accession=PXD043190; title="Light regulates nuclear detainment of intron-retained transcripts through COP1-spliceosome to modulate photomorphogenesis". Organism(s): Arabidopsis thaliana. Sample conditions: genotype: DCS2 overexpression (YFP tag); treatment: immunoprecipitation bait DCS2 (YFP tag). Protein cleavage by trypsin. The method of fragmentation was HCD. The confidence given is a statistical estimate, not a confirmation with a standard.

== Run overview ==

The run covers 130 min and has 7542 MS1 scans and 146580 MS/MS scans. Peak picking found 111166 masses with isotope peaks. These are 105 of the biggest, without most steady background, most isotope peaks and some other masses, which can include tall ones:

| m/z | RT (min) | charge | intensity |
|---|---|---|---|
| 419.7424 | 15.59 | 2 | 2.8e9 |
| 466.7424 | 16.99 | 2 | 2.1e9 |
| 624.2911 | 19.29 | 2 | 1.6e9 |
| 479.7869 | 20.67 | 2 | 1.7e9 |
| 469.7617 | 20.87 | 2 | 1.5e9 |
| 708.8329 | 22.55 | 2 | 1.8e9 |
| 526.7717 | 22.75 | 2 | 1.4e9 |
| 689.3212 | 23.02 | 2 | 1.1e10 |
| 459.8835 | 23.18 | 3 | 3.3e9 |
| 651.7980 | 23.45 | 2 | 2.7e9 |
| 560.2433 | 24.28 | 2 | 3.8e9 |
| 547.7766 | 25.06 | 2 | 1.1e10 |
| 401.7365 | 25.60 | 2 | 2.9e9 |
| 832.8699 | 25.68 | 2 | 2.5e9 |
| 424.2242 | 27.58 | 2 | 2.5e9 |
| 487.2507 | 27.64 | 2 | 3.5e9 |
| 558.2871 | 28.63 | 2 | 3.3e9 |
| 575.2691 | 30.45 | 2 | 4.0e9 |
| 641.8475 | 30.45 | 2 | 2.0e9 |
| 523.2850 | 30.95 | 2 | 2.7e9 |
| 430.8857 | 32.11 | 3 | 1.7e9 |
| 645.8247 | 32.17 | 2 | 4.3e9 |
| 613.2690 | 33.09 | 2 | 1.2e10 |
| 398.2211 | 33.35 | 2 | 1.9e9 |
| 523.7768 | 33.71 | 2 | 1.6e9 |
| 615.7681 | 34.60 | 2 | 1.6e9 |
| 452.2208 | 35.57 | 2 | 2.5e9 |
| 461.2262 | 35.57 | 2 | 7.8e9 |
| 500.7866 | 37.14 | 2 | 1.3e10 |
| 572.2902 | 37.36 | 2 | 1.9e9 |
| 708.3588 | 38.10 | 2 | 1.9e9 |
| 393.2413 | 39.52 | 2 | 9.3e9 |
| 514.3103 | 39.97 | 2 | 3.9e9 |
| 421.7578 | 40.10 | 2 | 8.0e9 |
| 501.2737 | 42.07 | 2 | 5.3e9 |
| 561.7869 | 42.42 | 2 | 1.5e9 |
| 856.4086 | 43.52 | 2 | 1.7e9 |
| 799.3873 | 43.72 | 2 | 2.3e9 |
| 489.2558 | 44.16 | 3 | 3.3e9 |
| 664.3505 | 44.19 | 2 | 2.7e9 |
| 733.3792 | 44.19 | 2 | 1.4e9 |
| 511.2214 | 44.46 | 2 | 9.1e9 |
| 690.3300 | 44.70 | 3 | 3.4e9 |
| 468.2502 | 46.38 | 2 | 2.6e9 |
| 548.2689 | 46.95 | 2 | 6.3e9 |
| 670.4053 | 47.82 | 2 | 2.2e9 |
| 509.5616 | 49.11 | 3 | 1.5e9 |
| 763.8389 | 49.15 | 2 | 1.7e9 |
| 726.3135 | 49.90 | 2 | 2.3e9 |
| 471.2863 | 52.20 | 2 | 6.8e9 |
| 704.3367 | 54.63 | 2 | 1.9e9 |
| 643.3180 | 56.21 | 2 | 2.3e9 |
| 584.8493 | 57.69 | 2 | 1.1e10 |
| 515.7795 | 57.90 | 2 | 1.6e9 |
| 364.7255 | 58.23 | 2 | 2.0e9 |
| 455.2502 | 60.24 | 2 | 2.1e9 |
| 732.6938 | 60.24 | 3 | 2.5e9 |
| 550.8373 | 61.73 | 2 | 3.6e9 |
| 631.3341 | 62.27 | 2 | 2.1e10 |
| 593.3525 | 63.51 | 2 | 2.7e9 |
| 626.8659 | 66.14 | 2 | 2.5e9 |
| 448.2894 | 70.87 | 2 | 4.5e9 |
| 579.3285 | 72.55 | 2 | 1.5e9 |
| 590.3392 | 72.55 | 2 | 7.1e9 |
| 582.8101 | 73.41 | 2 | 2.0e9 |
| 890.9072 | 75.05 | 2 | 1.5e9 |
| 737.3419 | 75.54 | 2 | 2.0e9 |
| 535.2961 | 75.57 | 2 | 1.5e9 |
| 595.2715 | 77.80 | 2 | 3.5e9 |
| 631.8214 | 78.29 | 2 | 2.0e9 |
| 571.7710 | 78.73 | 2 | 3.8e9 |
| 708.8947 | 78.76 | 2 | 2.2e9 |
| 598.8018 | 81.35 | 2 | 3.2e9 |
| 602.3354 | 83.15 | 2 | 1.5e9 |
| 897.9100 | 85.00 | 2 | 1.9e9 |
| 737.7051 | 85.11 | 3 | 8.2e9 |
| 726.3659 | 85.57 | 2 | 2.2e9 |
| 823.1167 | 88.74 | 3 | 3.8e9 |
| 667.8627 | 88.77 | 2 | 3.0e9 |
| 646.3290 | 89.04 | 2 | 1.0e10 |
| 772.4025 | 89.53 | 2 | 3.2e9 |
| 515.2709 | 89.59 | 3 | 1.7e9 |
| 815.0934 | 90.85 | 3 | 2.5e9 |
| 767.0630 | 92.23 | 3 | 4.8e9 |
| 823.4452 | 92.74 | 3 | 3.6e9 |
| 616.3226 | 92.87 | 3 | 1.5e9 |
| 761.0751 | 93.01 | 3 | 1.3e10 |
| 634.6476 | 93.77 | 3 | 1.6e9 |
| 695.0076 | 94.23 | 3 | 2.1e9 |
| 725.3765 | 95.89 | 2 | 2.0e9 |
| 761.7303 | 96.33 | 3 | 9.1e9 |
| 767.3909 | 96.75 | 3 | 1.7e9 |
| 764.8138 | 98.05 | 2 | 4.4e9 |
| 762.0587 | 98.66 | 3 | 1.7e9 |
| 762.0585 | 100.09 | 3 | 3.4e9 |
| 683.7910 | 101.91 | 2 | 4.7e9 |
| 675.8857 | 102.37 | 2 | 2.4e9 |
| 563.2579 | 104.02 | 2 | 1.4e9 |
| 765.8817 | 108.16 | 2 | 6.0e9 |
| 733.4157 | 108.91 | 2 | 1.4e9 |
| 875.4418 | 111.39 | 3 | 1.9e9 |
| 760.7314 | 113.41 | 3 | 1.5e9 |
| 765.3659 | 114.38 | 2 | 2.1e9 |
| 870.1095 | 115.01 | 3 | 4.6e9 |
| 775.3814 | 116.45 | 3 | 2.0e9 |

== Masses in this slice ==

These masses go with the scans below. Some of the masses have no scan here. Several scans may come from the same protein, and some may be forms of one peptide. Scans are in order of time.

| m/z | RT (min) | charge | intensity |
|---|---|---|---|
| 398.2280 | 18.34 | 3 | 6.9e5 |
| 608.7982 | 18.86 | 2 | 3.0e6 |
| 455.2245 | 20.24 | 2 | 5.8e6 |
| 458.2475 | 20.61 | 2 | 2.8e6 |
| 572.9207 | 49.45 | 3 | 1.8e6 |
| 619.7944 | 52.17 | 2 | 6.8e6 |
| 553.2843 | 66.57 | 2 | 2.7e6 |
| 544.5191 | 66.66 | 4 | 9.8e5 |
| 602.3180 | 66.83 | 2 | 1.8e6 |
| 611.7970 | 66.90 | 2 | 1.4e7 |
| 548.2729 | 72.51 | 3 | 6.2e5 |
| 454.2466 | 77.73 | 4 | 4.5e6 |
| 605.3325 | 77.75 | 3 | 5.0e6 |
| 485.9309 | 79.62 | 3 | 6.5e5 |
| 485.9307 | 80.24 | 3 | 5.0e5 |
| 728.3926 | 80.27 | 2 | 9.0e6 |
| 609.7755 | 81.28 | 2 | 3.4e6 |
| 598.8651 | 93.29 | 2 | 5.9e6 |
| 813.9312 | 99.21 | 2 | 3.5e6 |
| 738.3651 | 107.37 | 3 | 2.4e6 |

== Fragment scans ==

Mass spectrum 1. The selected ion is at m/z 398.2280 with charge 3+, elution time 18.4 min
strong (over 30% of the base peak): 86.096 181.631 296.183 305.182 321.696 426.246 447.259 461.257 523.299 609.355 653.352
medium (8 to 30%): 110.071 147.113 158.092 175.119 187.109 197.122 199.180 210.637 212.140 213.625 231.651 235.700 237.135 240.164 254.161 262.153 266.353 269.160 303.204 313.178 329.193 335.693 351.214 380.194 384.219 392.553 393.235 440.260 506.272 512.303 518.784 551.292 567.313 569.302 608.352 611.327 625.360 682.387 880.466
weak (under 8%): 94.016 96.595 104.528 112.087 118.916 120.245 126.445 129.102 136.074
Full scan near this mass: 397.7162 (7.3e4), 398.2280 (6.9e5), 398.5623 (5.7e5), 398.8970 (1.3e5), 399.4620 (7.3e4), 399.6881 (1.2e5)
Explained peaks: {"426.246": "y4", "523.299": "y5", "653.352": "b5-NH3", "461.257": "b8²⁺", "296.183": "b2-NH3", "262.153": "y5²⁺", "384.219": "b6²⁺", "335.693": "b5²⁺", "197.122": "b3-NH3²⁺", "254.161": "b4²⁺", "175.119": "y1", "506.272": "y5-NH3", "392.553": "prec-NH3³⁺", "880.466": "y8", "158.092": "y1-NH3", "393.235": "b3-NH3", "518.784": "y9²⁺", "213.625": "y4²⁺", "329.193": "y3", "351.214": "internal-RPP", "112.087": "imm(R-NH3)", "136.074": "imm(Y)"}
Candidate sequences: {"RRPPYPPGPR": 0.99}
Source protein: Cytochrome P450 84A1 (CYP84A1, Q42600)

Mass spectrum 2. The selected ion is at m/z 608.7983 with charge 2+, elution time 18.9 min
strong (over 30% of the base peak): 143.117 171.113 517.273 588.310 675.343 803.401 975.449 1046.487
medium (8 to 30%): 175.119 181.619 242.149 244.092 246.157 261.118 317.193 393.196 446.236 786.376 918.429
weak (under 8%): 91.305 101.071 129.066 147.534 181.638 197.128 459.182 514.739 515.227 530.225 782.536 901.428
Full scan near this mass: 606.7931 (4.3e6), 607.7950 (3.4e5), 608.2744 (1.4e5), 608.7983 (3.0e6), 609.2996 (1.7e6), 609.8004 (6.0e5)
Explained peaks: {"1046.487": "y11", "143.117": "a2", "975.449": "y10", "675.343": "y7", "171.113": "b2", "588.310": "y6", "803.401": "y8", "517.273": "y5", "918.429": "y9", "244.092": "internal-DQ", "446.236": "y4", "317.193": "y3", "786.376": "y8-NH3", "242.149": "b3", "175.119": "y1", "246.157": "y2", "393.196": "y8-H2O²⁺", "514.739": "y11-H2O²⁺", "129.066": "internal-AG", "101.071": "imm(Q)"}
Candidate sequences: {"AVAGDQSAAEAAR": 0.99}
Source protein: Lysine-specific demethylase JMJ30 (JMJ30, Q8RWR1)

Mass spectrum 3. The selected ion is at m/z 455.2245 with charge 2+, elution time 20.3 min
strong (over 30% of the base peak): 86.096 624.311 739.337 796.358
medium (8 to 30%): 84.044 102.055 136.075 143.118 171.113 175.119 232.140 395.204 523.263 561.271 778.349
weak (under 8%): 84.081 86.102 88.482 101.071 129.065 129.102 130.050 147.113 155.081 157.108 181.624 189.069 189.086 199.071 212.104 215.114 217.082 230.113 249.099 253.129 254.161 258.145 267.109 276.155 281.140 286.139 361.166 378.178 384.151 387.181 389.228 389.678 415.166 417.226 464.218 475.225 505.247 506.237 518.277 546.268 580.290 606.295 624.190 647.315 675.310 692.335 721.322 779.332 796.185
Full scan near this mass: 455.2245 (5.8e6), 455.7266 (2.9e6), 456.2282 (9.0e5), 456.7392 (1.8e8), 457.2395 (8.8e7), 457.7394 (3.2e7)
Explained peaks: {"86.096": "imm(L/I)", "796.358": "y7", "624.311": "y5", "739.337": "y6", "395.204": "y3", "523.263": "y4", "136.075": "imm(Y)", "84.044": "imm(Q-NH3)", "171.113": "b2", "778.349": "y7-H2O", "143.118": "a2", "175.119": "y1", "232.140": "y2", "101.071": "imm(Q)", "286.139": "b3", "506.237": "y4-NH3", "378.178": "y3-NH3", "361.166": "y6-H2O²⁺", "779.332": "y7-NH3", "258.145": "a3", "230.113": "internal-TQ", "215.114": "y2-NH3", "189.086": "internal-DT-CO", "721.322": "y6-H2O", "217.082": "internal-DT", "389.678": "y7-H2O²⁺", "212.104": "internal-TQ-H2O", "157.108": "y1-H2O", "199.071": "internal-DT-H2O", "606.295": "y5-H2O"}
Candidate sequences: {"LGDTQYGR": 0.99}
Source protein: Probable NADH dehydrogenase [ubiquinone] 1 alpha subcomplex subunit 12 (At3g03100, Q9M9M9)

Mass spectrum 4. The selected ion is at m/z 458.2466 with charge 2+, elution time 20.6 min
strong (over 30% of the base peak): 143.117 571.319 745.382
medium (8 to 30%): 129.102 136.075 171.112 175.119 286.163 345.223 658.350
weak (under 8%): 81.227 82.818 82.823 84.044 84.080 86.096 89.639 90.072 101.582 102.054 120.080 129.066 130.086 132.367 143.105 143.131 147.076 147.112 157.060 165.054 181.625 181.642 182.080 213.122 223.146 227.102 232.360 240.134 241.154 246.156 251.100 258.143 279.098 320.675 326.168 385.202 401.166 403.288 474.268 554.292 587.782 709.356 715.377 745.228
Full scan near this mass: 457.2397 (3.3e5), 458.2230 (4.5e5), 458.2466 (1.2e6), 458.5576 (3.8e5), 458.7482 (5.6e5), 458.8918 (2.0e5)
Explained peaks: {"745.382": "y7", "143.117": "a2", "571.319": "y5", "171.112": "b2", "286.163": "y5²⁺", "658.350": "y6", "175.119": "y1", "345.223": "y3", "240.134": "b3-H2O", "258.143": "b3", "474.268": "y4", "227.102": "internal-PE", "84.044": "imm(E-H2O)", "554.292": "y5-NH3", "102.054": "imm(E)", "246.156": "y2", "320.675": "y6-H2O²⁺", "326.168": "internal-PEV", "401.166": "internal-SSPE"}
Candidate sequences: {"AVSSPEVAR": 0.99}
Source protein: Cytochrome P450 84A1 (CYP84A1, Q42600)

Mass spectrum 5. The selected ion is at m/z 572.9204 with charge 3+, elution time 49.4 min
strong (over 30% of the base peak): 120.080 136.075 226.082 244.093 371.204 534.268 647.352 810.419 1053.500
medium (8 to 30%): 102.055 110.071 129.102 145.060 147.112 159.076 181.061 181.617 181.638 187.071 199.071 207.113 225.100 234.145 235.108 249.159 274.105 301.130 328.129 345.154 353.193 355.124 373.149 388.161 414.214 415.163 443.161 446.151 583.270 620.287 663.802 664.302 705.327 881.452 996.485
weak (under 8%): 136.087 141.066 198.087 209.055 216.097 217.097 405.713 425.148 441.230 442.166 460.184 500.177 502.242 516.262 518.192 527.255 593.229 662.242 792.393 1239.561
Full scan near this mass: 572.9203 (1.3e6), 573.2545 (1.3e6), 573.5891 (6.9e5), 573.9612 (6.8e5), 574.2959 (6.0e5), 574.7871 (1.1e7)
Explained peaks: {"120.080": "imm(F)", "534.268": "y4", "647.352": "y5", "136.075": "imm(Y)", "810.419": "y6", "371.204": "y3", "244.093": "b2", "226.082": "b2-H2O", "1053.500": "y9", "234.145": "y2", "187.071": "internal-GE", "881.452": "y7", "301.130": "internal-YH", "207.113": "internal-FS-CO", "102.055": "a1", "159.076": "internal-GE-CO", "274.105": "internal-SGE", "129.102": "y1-H2O", "664.302": "y12²⁺ iso1", "110.071": "imm(H)", "996.485": "y8", "225.100": "internal-HS", "353.193": "y3-H2O", "663.802": "y12²⁺", "620.287": "y11²⁺", "373.149": "b3-H2O", "145.060": "internal-SG", "414.214": "internal-IYH", "235.108": "internal-FS", "388.161": "internal-YHS", "147.112": "y1", "216.097": "a2", "405.713": "y6²⁺", "516.262": "y4-H2O", "460.184": "b4-H2O", "527.255": "y9²⁺", "217.097": "internal-FS-H2O", "518.192": "b5-NH3", "1239.561": "y11", "441.230": "y7²⁺"}
Candidate sequences: {"ENFSGEGDAYIYHSK": 0.99}
Source protein: Probable NADH dehydrogenase [ubiquinone] 1 alpha subcomplex subunit 12 (At3g03100, Q9M9M9)

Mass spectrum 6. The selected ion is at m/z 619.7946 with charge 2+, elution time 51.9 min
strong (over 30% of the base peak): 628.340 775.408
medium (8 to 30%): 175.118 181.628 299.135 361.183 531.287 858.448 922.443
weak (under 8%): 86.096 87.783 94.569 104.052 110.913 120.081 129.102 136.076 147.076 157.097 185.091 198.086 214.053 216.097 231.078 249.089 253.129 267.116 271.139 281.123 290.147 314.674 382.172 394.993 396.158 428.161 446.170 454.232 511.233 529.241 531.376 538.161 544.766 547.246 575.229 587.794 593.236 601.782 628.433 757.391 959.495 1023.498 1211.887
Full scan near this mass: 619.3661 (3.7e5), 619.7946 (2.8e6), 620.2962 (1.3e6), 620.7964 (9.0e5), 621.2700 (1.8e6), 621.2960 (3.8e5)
Explained peaks: {"628.340": "y6", "775.408": "y7", "922.443": "y8", "858.448": "y8-CH4SO", "175.118": "y1", "361.183": "y3", "531.287": "y5", "299.135": "b4-H2O", "249.089": "internal-TM[Oxidation]", "547.246": "b6-CH4SO", "587.794": "prec-CH4SO²⁺", "446.170": "b5-H2O", "959.495": "y9-CH4SO", "290.147": "y2", "1023.498": "y9", "198.086": "b3-H2O", "593.236": "b6-H2O", "216.097": "b3", "314.674": "y6²⁺", "231.078": "internal-TM[Oxidation]-H2O", "396.158": "internal-TM[Oxidation]F", "454.232": "internal-PGIAD", "757.391": "y7-H2O", "120.081": "imm(F)", "86.096": "imm(L/I)", "104.052": "imm(M)"}
Candidate sequences: {"GGTTM[Oxidation]FPGIADR": 0.99}
Source protein: Actin-11 (ACT11, P53496) (or a close relative)

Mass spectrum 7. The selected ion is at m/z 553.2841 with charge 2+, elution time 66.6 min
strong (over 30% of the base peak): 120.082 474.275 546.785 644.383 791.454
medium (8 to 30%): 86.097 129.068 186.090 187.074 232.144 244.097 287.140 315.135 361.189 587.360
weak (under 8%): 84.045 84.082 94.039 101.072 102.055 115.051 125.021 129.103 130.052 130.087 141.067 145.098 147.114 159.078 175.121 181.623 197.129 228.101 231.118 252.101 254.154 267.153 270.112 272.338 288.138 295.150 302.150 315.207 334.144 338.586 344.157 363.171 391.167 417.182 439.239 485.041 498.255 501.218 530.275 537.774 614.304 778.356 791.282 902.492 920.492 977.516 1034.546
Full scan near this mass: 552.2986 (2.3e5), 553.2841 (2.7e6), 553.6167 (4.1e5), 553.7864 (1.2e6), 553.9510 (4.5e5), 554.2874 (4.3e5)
Explained peaks: {"644.383": "y6", "791.454": "y7", "474.275": "y4", "120.082": "imm(F)", "86.097": "imm(L/I)", "186.090": "b3", "587.360": "y5", "187.074": "internal-GE", "232.144": "y2", "361.189": "y3", "315.135": "b4", "244.097": "internal-GGE", "129.068": "b2", "287.140": "a4", "977.516": "y9", "391.167": "internal-GGEF", "175.121": "y1", "920.492": "y8", "1034.546": "y10", "159.078": "internal-GE-CO", "334.144": "internal-GEF", "102.055": "imm(E)", "115.051": "internal-GG", "101.072": "a2", "614.304": "b7-H2O", "902.492": "y8-H2O", "501.218": "b6-H2O", "84.045": "imm(E-H2O)"}
Candidate sequences: {"AGGEFGILEGR": 0.99}
Source protein: AT3g61870/F21F14_40 (F21F14.40, Q9M277)

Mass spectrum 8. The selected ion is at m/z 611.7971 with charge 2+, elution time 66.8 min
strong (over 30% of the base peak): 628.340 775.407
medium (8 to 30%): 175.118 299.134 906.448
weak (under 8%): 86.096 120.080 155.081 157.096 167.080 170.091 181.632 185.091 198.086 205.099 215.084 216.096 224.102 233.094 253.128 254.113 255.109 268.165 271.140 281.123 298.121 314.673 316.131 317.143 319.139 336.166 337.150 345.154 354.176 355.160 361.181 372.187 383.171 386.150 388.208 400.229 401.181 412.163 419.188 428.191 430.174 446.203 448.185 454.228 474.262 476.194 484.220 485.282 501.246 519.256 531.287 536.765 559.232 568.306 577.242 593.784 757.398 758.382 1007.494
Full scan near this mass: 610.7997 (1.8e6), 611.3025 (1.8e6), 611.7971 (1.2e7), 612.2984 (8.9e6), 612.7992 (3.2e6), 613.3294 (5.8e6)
Relative to scan 6, the neutral mass is about 15.99 Da lighter. Shared peaks include scan 6's b3, y1, y3, y5, y6, y6²⁺ and y7. Shifted by that mass: that scan's y8 to 906.448, y9 to 1007.494.
Explained peaks: {"628.340": "y6", "775.407": "y7", "906.448": "y8", "175.118": "y1", "299.134": "b4-H2O", "531.287": "y5", "1007.494": "y9", "430.174": "b5-H2O", "314.673": "y6²⁺", "577.242": "b6-H2O", "198.086": "b3-H2O", "361.181": "y3", "233.094": "internal-TM", "205.099": "internal-TM-CO", "216.096": "b3", "388.208": "y7²⁺", "757.398": "y7-H2O", "120.080": "imm(F)", "758.382": "y7-NH3", "268.165": "internal-PGI", "448.185": "b5", "454.228": "internal-PGIAD", "317.143": "b4", "215.084": "internal-TM-H2O", "474.262": "y4", "86.096": "imm(L/I)", "155.081": "internal-PG"}
Candidate sequences: {"GGTTMFPGIADR": 0.99}
Source protein: Actin-11 (ACT11, P53496) (or a close relative)

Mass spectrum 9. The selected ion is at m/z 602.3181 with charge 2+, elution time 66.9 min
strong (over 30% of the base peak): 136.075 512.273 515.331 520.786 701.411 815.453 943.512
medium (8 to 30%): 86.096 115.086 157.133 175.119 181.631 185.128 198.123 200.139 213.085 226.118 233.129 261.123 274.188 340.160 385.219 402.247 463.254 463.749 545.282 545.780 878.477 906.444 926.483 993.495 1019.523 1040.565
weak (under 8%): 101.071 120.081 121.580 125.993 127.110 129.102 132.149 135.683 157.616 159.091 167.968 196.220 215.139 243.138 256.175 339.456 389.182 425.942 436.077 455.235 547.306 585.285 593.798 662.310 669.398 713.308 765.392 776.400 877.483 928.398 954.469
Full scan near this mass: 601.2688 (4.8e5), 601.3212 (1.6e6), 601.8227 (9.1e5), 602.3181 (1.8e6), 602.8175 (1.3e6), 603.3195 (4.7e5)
Explained peaks: {"815.453": "y6", "520.786": "y8²⁺", "943.512": "y7", "701.411": "y5", "512.273": "y8-NH3²⁺", "136.075": "imm(Y)", "515.331": "y4", "226.118": "internal-PQ", "402.247": "y3", "175.119": "y1", "926.483": "y7-NH3", "233.129": "a2", "86.096": "imm(L/I)", "1040.565": "y8", "261.123": "b2", "340.160": "internal-PQN", "274.188": "y2", "198.123": "internal-PQ-CO", "463.749": "y7-NH3²⁺", "385.219": "y3-NH3", "101.071": "imm(Q)", "389.182": "b3", "159.091": "imm(W)", "593.798": "prec-NH3²⁺", "256.175": "y2-H2O"}
Candidate sequences: {"YPQNWIQVR": 0.99}
Source protein: PsbP domain-containing protein 1, chloroplastic (PPD1, O23403)

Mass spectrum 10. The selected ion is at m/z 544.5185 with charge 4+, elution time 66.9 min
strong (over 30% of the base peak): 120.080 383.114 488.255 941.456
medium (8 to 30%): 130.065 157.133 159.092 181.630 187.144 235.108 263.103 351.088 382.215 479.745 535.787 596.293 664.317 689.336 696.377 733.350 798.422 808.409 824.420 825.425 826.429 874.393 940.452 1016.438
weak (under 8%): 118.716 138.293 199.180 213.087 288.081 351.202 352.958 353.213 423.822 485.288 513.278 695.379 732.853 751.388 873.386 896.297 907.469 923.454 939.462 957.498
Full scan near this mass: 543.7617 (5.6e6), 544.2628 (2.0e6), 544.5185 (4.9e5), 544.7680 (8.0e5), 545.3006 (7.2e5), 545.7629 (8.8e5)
Explained peaks: {"488.255": "y8²⁺", "120.080": "imm(F)", "382.215": "y6²⁺", "596.293": "y10²⁺", "157.133": "a2", "664.317": "y17³⁺", "159.092": "imm(W)", "733.350": "y12²⁺ iso1", "689.336": "y11²⁺", "479.745": "y8-NH3²⁺", "213.087": "internal-DP", "732.853": "y12²⁺", "513.278": "b5", "957.498": "y8-H2O", "485.288": "a5"}
Candidate sequences: {"AIGRDPTSWTDPDTFRPSR": 0.90}
Source protein: Cytochrome P450 84A1 (CYP84A1, Q42600)

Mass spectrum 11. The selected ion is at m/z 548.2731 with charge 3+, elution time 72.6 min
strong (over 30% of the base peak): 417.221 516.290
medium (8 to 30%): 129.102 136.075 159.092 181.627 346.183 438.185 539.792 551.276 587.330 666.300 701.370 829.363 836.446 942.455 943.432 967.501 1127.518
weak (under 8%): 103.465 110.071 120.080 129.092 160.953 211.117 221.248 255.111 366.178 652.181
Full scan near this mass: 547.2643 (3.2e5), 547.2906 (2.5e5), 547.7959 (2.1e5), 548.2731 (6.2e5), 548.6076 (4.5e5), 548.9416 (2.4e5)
Explained peaks: {"417.221": "y4", "516.290": "y5", "346.183": "y3", "701.370": "y7", "587.330": "y6", "829.363": "b6", "136.075": "imm(Y)", "942.455": "b7", "1127.518": "b9", "666.300": "b5", "438.185": "b3", "551.276": "b4", "159.092": "imm(W)", "366.178": "internal-HLD", "110.071": "imm(H)"}
Candidate sequences: {"WNHLDYLNAVAGNR": 0.99}
Source protein: Lysine-specific demethylase JMJ30 (JMJ30, Q8RWR1)

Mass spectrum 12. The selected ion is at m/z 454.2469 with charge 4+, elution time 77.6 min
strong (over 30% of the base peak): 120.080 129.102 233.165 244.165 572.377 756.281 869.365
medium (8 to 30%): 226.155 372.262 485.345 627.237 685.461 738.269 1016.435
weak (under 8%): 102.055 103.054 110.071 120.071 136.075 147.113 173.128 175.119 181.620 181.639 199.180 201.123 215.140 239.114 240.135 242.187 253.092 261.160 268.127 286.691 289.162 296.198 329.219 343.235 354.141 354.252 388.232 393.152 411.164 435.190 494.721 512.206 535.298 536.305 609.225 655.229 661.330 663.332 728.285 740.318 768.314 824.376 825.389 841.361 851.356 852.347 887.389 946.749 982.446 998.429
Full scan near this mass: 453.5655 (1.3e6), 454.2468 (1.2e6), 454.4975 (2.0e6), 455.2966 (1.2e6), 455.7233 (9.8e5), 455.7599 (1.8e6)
Explained peaks: {"120.080": "imm(F)", "129.102": "y1-H2O", "572.377": "y5", "233.165": "a2", "244.165": "y2", "685.461": "y6", "1016.435": "b9", "226.155": "y2-H2O", "372.262": "y3", "485.345": "y4", "354.141": "internal-TDH", "173.128": "internal-LS-CO", "242.187": "internal-LK", "110.071": "imm(H)", "147.113": "y1", "261.160": "b2", "329.219": "internal-SLK", "201.123": "internal-LS", "435.190": "b8-H2O²⁺", "411.164": "internal-DHTG", "286.691": "y5²⁺", "887.389": "b8", "998.429": "b9-H2O", "102.055": "imm(E)", "239.114": "internal-HT", "354.252": "y3-H2O", "253.092": "internal-DH", "343.235": "y6²⁺", "215.140": "internal-IT"}
Candidate sequences: {"FITDHTGDELLSLKPK": 0.99}
Source protein: Probable NADH dehydrogenase [ubiquinone] 1 alpha subcomplex subunit 12 (At3g03100, Q9M9M9)

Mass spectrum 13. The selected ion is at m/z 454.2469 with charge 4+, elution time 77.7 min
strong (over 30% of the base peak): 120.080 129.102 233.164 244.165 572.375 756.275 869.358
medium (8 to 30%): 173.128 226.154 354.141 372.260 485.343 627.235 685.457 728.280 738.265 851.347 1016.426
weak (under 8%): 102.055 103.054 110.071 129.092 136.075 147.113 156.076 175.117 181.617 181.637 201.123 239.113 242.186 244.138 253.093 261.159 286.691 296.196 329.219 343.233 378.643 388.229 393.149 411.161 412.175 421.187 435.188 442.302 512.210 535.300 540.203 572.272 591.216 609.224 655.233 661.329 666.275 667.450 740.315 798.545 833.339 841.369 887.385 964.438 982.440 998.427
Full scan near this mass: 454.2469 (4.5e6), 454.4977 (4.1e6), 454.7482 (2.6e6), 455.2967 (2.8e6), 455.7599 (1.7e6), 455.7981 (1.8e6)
The same precursor as scan 12 and at about the same time. Shared peaks include scan 12's y1, y2, y3, y4, y5, y5²⁺, y6 and y6²⁺.
Explained peaks: {"120.080": "imm(F)", "572.375": "y5", "233.164": "a2", "129.102": "y1-H2O", "244.165": "y2", "685.457": "y6", "1016.426": "b9", "372.260": "y3", "226.154": "y2-H2O", "485.343": "y4", "354.141": "internal-TDH", "173.128": "internal-LS-CO", "242.186": "internal-LK", "286.691": "y5²⁺", "887.385": "b8", "110.071": "imm(H)", "411.161": "internal-DHTG", "261.159": "b2", "147.113": "y1", "435.188": "b8-H2O²⁺", "442.302": "internal-LSLK", "201.123": "internal-LS", "329.219": "internal-SLK", "343.233": "y6²⁺", "253.093": "internal-DH", "998.427": "b9-H2O", "102.055": "imm(E)", "798.545": "y7", "239.113": "internal-HT", "667.450": "y6-H2O"}
Candidate sequences: {"FITDHTGDELLSLKPK": 0.99}
Source protein: Probable NADH dehydrogenase [ubiquinone] 1 alpha subcomplex subunit 12 (At3g03100, Q9M9M9)

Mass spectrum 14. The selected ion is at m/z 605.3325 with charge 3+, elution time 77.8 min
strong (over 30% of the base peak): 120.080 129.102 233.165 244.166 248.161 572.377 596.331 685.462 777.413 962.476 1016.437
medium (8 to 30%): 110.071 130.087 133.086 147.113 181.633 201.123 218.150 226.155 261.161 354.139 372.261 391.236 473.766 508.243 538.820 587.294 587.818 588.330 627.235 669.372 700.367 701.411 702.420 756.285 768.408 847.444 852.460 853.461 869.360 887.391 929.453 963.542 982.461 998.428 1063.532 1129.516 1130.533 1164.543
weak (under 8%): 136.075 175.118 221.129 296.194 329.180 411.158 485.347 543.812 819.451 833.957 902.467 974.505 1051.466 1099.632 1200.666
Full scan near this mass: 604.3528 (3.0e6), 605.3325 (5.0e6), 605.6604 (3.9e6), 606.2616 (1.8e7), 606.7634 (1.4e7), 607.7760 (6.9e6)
The same neutral mass as scan 12, in a different charge state and at about the same time. Recurring here: that scan's b8, b9, y1, y2, y3, y4, y5 and y6.
Explained peaks: {"129.102": "y1-H2O", "233.165": "a2", "120.080": "imm(F)", "572.377": "y5", "244.166": "y2", "1016.437": "b9", "685.462": "y6", "777.413": "y14²⁺", "147.113": "y1", "1129.516": "b10", "201.123": "internal-LS", "669.372": "y12²⁺", "768.408": "y14-H2O²⁺", "354.139": "internal-TDH", "372.261": "y3", "887.391": "b8", "226.155": "y2-H2O", "261.161": "b2", "130.087": "y1-NH3", "110.071": "imm(H)", "998.428": "b9-H2O", "833.957": "y15²⁺", "1200.666": "y11", "1099.632": "y10", "485.347": "y4"}
Candidate sequences: {"FITDHTGDELLSLKPK": 0.90}
Source protein: Probable NADH dehydrogenase [ubiquinone] 1 alpha subcomplex subunit 12 (At3g03100, Q9M9M9)

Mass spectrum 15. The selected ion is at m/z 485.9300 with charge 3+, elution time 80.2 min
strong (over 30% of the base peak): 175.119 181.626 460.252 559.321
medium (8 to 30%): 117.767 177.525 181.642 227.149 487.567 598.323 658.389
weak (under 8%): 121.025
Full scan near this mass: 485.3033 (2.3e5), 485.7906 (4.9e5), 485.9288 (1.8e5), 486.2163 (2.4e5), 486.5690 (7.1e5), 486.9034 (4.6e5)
Explained peaks: {"460.252": "y4", "559.321": "y5", "175.119": "y1", "658.389": "y6", "598.323": "b5"}
Candidate sequences: {"VQQELAEVVGLDR": 0.90}
Source protein: Cytochrome P450 84A1 (CYP84A1, Q42600)

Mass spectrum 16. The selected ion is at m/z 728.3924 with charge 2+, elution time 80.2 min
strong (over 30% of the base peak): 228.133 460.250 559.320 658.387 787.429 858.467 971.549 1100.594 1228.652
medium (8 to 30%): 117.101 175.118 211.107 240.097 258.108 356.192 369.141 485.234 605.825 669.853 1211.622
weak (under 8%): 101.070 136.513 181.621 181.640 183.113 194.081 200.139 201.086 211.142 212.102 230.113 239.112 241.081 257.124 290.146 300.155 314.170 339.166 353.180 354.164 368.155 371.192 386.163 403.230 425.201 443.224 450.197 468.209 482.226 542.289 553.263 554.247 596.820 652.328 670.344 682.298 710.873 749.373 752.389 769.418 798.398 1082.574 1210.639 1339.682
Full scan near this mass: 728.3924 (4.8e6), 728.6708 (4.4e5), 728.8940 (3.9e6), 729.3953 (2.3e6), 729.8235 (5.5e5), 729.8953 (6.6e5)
The same neutral mass as scan 15, at another charge and at about the same time. Recurring here: that scan's y1, y4, y5 and y6.
Explained peaks: {"858.467": "y8", "1228.652": "y11", "971.549": "y9", "1100.594": "y10", "787.429": "y7", "228.133": "b2", "658.387": "y6", "460.250": "y4", "559.320": "y5", "669.853": "y12-H2O²⁺", "175.118": "y1", "1211.622": "y11-NH3", "211.107": "b2-NH3", "605.825": "y11-H2O²⁺", "356.192": "b3", "258.108": "internal-QE", "240.097": "internal-QE-H2O", "485.234": "b4", "769.418": "y7-H2O", "1210.639": "y11-H2O", "230.113": "internal-QE-CO", "371.192": "internal-QEL", "1339.682": "y12-NH3", "290.146": "y2", "257.124": "internal-QQ", "101.070": "imm(Q)", "339.166": "b3-NH3", "798.398": "b7", "670.344": "y12-NH3²⁺", "443.224": "y4-NH3", "1082.574": "y10-H2O", "201.086": "internal-AE", "542.289": "y5-NH3", "353.180": "internal-QEL-H2O", "200.139": "a2", "468.209": "b4-NH3", "314.170": "internal-ELA", "652.328": "b6-NH3", "403.230": "y3", "300.155": "internal-AEV"}
Candidate sequences: {"VQQELAEVVGLDR": 0.99}
Source protein: Cytochrome P450 84A1 (CYP84A1, Q42600)

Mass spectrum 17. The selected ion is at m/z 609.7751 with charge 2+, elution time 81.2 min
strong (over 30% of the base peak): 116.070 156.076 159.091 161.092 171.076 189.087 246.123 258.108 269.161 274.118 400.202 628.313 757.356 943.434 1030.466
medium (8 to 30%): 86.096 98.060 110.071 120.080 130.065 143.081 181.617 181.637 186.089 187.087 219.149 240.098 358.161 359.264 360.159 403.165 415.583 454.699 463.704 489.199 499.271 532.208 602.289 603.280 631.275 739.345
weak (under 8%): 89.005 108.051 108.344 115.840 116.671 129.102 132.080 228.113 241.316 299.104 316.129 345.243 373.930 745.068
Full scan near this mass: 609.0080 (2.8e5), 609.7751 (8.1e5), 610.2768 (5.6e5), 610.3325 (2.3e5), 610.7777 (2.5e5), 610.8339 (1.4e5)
Explained peaks: {"156.076": "y1", "757.356": "y6", "159.091": "imm(W)", "400.202": "y3", "161.092": "a2", "269.161": "y2", "171.076": "b2-H2O", "628.313": "y5", "274.118": "internal-SW", "258.108": "b3-H2O", "246.123": "internal-SW-CO", "189.087": "b2", "943.434": "y7", "1030.466": "y8", "499.271": "y4", "739.345": "y6-H2O", "358.161": "internal-EEV", "110.071": "imm(H)", "360.159": "internal-EVM", "489.199": "internal-EEVM", "86.096": "imm(L/I)", "532.208": "internal-SWEE", "316.129": "internal-WE"}
Candidate sequences: {"STSWEEVMLH": 0.99}
Source protein: hypothetical protein (AT9943_LOCUS7348, A0A7G2E814)

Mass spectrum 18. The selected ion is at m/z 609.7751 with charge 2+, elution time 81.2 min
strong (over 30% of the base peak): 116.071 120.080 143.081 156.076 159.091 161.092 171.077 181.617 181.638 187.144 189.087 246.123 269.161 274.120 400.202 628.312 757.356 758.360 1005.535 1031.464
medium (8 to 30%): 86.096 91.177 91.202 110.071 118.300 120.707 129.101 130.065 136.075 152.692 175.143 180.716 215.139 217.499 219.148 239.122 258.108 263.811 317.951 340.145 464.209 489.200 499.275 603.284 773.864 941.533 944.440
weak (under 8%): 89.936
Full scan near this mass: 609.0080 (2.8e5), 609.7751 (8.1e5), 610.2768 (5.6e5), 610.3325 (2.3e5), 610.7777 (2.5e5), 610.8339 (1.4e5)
The same precursor as scan 17 and at about the same time. Shared peaks include scan 17's b2, y1, y2, y3, y4, y5 and y6.
Explained peaks: {"156.076": "y1", "159.091": "imm(W)", "757.356": "y6", "269.161": "y2", "171.077": "b2-H2O", "161.092": "a2", "189.087": "b2", "628.312": "y5", "400.202": "y3", "258.108": "b3-H2O", "489.200": "internal-EEVM", "499.275": "y4", "110.071": "imm(H)", "86.096": "imm(L/I)"}
Candidate sequences: {"STSWEEVMLH": 0.99}
Source protein: hypothetical protein (AT9943_LOCUS7348, A0A7G2E814)

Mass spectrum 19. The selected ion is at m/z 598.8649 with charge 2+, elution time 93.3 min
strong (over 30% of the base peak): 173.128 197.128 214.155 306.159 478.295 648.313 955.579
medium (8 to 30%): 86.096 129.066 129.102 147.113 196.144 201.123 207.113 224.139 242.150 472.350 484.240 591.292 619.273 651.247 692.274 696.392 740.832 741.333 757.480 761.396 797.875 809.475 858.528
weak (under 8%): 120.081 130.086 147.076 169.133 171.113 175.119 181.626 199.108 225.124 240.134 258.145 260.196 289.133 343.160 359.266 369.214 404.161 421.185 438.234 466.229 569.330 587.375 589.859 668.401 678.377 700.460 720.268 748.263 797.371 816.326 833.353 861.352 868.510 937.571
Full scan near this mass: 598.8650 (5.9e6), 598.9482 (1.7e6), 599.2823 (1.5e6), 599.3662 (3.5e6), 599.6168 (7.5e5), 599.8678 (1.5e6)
Explained peaks: {"955.579": "y9", "214.155": "a2", "478.295": "y9²⁺", "86.096": "imm(L/I)", "858.528": "y8", "757.480": "y7", "242.150": "b2", "484.240": "internal-PTGLD", "224.139": "b2-H2O", "147.113": "y1", "472.350": "y4", "129.102": "y1-H2O", "171.113": "internal-GL", "130.086": "y1-NH3", "587.375": "y5", "199.108": "internal-PT", "260.196": "y2", "359.266": "y3", "225.124": "b2-NH3", "589.859": "prec-H2O²⁺", "369.214": "internal-IPTG", "937.571": "y9-H2O", "700.460": "y6"}
Candidate sequences: {"QIPTGLDIVLK": 0.99}
Source protein: AT3g61870/F21F14_40 (F21F14.40, Q9M277)

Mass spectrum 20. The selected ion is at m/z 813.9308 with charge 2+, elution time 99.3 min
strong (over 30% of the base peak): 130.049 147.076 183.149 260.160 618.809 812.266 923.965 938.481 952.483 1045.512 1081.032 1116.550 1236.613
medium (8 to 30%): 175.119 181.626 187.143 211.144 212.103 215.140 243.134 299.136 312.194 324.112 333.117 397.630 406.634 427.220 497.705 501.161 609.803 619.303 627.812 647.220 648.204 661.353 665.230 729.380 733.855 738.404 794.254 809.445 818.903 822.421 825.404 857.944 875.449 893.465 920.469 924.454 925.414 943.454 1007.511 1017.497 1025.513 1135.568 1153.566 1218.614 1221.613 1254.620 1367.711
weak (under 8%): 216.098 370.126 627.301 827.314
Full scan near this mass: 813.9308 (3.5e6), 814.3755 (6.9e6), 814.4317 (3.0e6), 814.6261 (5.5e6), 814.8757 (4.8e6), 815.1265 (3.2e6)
Explained peaks: {"147.076": "y1", "183.149": "a2", "938.481": "b9", "260.160": "y2", "1236.613": "b12-H2O", "130.049": "y1-NH3", "1254.620": "b12", "1025.513": "b10", "1153.566": "b11", "738.404": "b7", "809.445": "b8", "1007.511": "b10-H2O", "427.220": "internal-PTLD", "211.144": "b2", "312.194": "b3", "1135.568": "b11-H2O", "243.134": "y2-NH3", "1218.614": "y11", "920.469": "b9-H2O", "1367.711": "b13", "627.301": "internal-PTLDAE"}
Candidate sequences: {"LPTPTLDAESQTLLQ": 0.99}
Source protein: Lysine-specific demethylase JMJ30 (JMJ30, Q8RWR1)

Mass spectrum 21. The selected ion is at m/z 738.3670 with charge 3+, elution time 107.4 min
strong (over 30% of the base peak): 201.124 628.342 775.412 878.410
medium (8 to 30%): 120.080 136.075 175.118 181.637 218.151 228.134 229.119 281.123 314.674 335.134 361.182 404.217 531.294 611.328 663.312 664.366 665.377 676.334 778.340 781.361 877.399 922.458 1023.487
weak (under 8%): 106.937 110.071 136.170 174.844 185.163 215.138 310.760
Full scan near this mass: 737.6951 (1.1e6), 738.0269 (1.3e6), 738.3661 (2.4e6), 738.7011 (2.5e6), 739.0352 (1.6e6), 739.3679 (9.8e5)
Compared with scan 6, the neutral mass is about 974.50 Da heavier. The peaks in common include scan 6's y1, y3, y5, y6, y6²⁺, y8 and y9.
Explained peaks: {"628.342": "y6", "775.412": "b7", "201.124": "a2", "136.075": "imm(Y)", "229.119": "b2", "922.458": "y8", "120.080": "imm(F)", "663.312": "y13²⁺", "676.334": "b6", "361.182": "y3", "531.294": "y5", "335.134": "internal-YGN", "175.118": "y1", "1023.487": "y9", "228.134": "internal-NI", "314.674": "y6²⁺"}
Candidate sequences: {"DLYGNIVLSGGTTM[Oxidation]FPGIADR": 0.99}
Source protein: Actin-11 (ACT11, P53496) (or a close relative)

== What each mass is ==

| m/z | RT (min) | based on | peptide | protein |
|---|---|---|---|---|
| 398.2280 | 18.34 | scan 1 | RRPPYPPGPR | CYP84A1 |
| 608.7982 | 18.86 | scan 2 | AVAGDQSAAEAAR | JMJ30 |
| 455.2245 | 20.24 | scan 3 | LGDTQYGR | At3g03100 |
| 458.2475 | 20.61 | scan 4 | AVSSPEVAR | CYP84A1 |
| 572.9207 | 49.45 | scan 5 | ENFSGEGDAYIYHSK | At3g03100 |
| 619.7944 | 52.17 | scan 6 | GGTTM[Oxidation]FPGIADR | ACT11 (or a close relative) |
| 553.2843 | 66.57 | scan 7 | AGGEFGILEGR | F21F14.40 |
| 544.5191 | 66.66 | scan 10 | AIGRDPTSWTDPDTFRPSR | CYP84A1 |
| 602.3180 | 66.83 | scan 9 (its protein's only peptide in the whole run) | YPQNWIQVR | PPD1 (rests on one peptide) |
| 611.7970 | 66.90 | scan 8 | GGTTMFPGIADR | ACT11 (or a close relative) |
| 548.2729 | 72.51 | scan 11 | WNHLDYLNAVAGNR | JMJ30 |
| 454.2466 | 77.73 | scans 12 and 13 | FITDHTGDELLSLKPK | At3g03100 |
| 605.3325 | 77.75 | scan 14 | FITDHTGDELLSLKPK | At3g03100 |
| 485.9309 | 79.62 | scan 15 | VQQELAEVVGLDR | CYP84A1 |
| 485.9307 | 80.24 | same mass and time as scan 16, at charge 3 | VQQELAEVVGLDR | CYP84A1 |
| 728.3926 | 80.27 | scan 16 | VQQELAEVVGLDR | CYP84A1 |
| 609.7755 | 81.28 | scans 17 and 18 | STSWEEVMLH | hypothetical protein (A0A7G2E814) |
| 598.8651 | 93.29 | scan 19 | QIPTGLDIVLK | F21F14.40 |
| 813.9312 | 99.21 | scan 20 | LPTPTLDAESQTLLQ | JMJ30 |
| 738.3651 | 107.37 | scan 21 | DLYGNIVLSGGTTM[Oxidation]FPGIADR | ACT11 (or a close relative) |

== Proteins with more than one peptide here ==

- Scans 1, 4, 10, 15 and 16: 4 peptides of Cytochrome P450 84A1 (CYP84A1, Q42600). These scans cover residues 36-45, 86-94, 345-357 and 414-432 of its 520 residues.
- Scans 2, 11 and 20: 3 peptides of Lysine-specific demethylase JMJ30 (JMJ30, Q8RWR1). These scans cover residues 17-31, 48-60 and 225-238 of its 429 residues.
- Scans 3, 5, 12, 13 and 14: 3 peptides of Probable NADH dehydrogenase [ubiquinone] 1 alpha subcomplex subunit 12 (At3g03100, Q9M9M9). These scans cover residues 65-72, 99-114 and 122-136 of its 159 residues.
- Scans 6, 8 and 21: 2 peptides of Actin-11 (ACT11, P53496). These scans cover residues 294-314 of its 377 residues. Each could also come from a close relative.
- Scans 7 and 19: 2 peptides of AT3g61870/F21F14_40 (F21F14.40, Q9M277). These scans cover residues 75-85 and 254-264 of its 272 residues.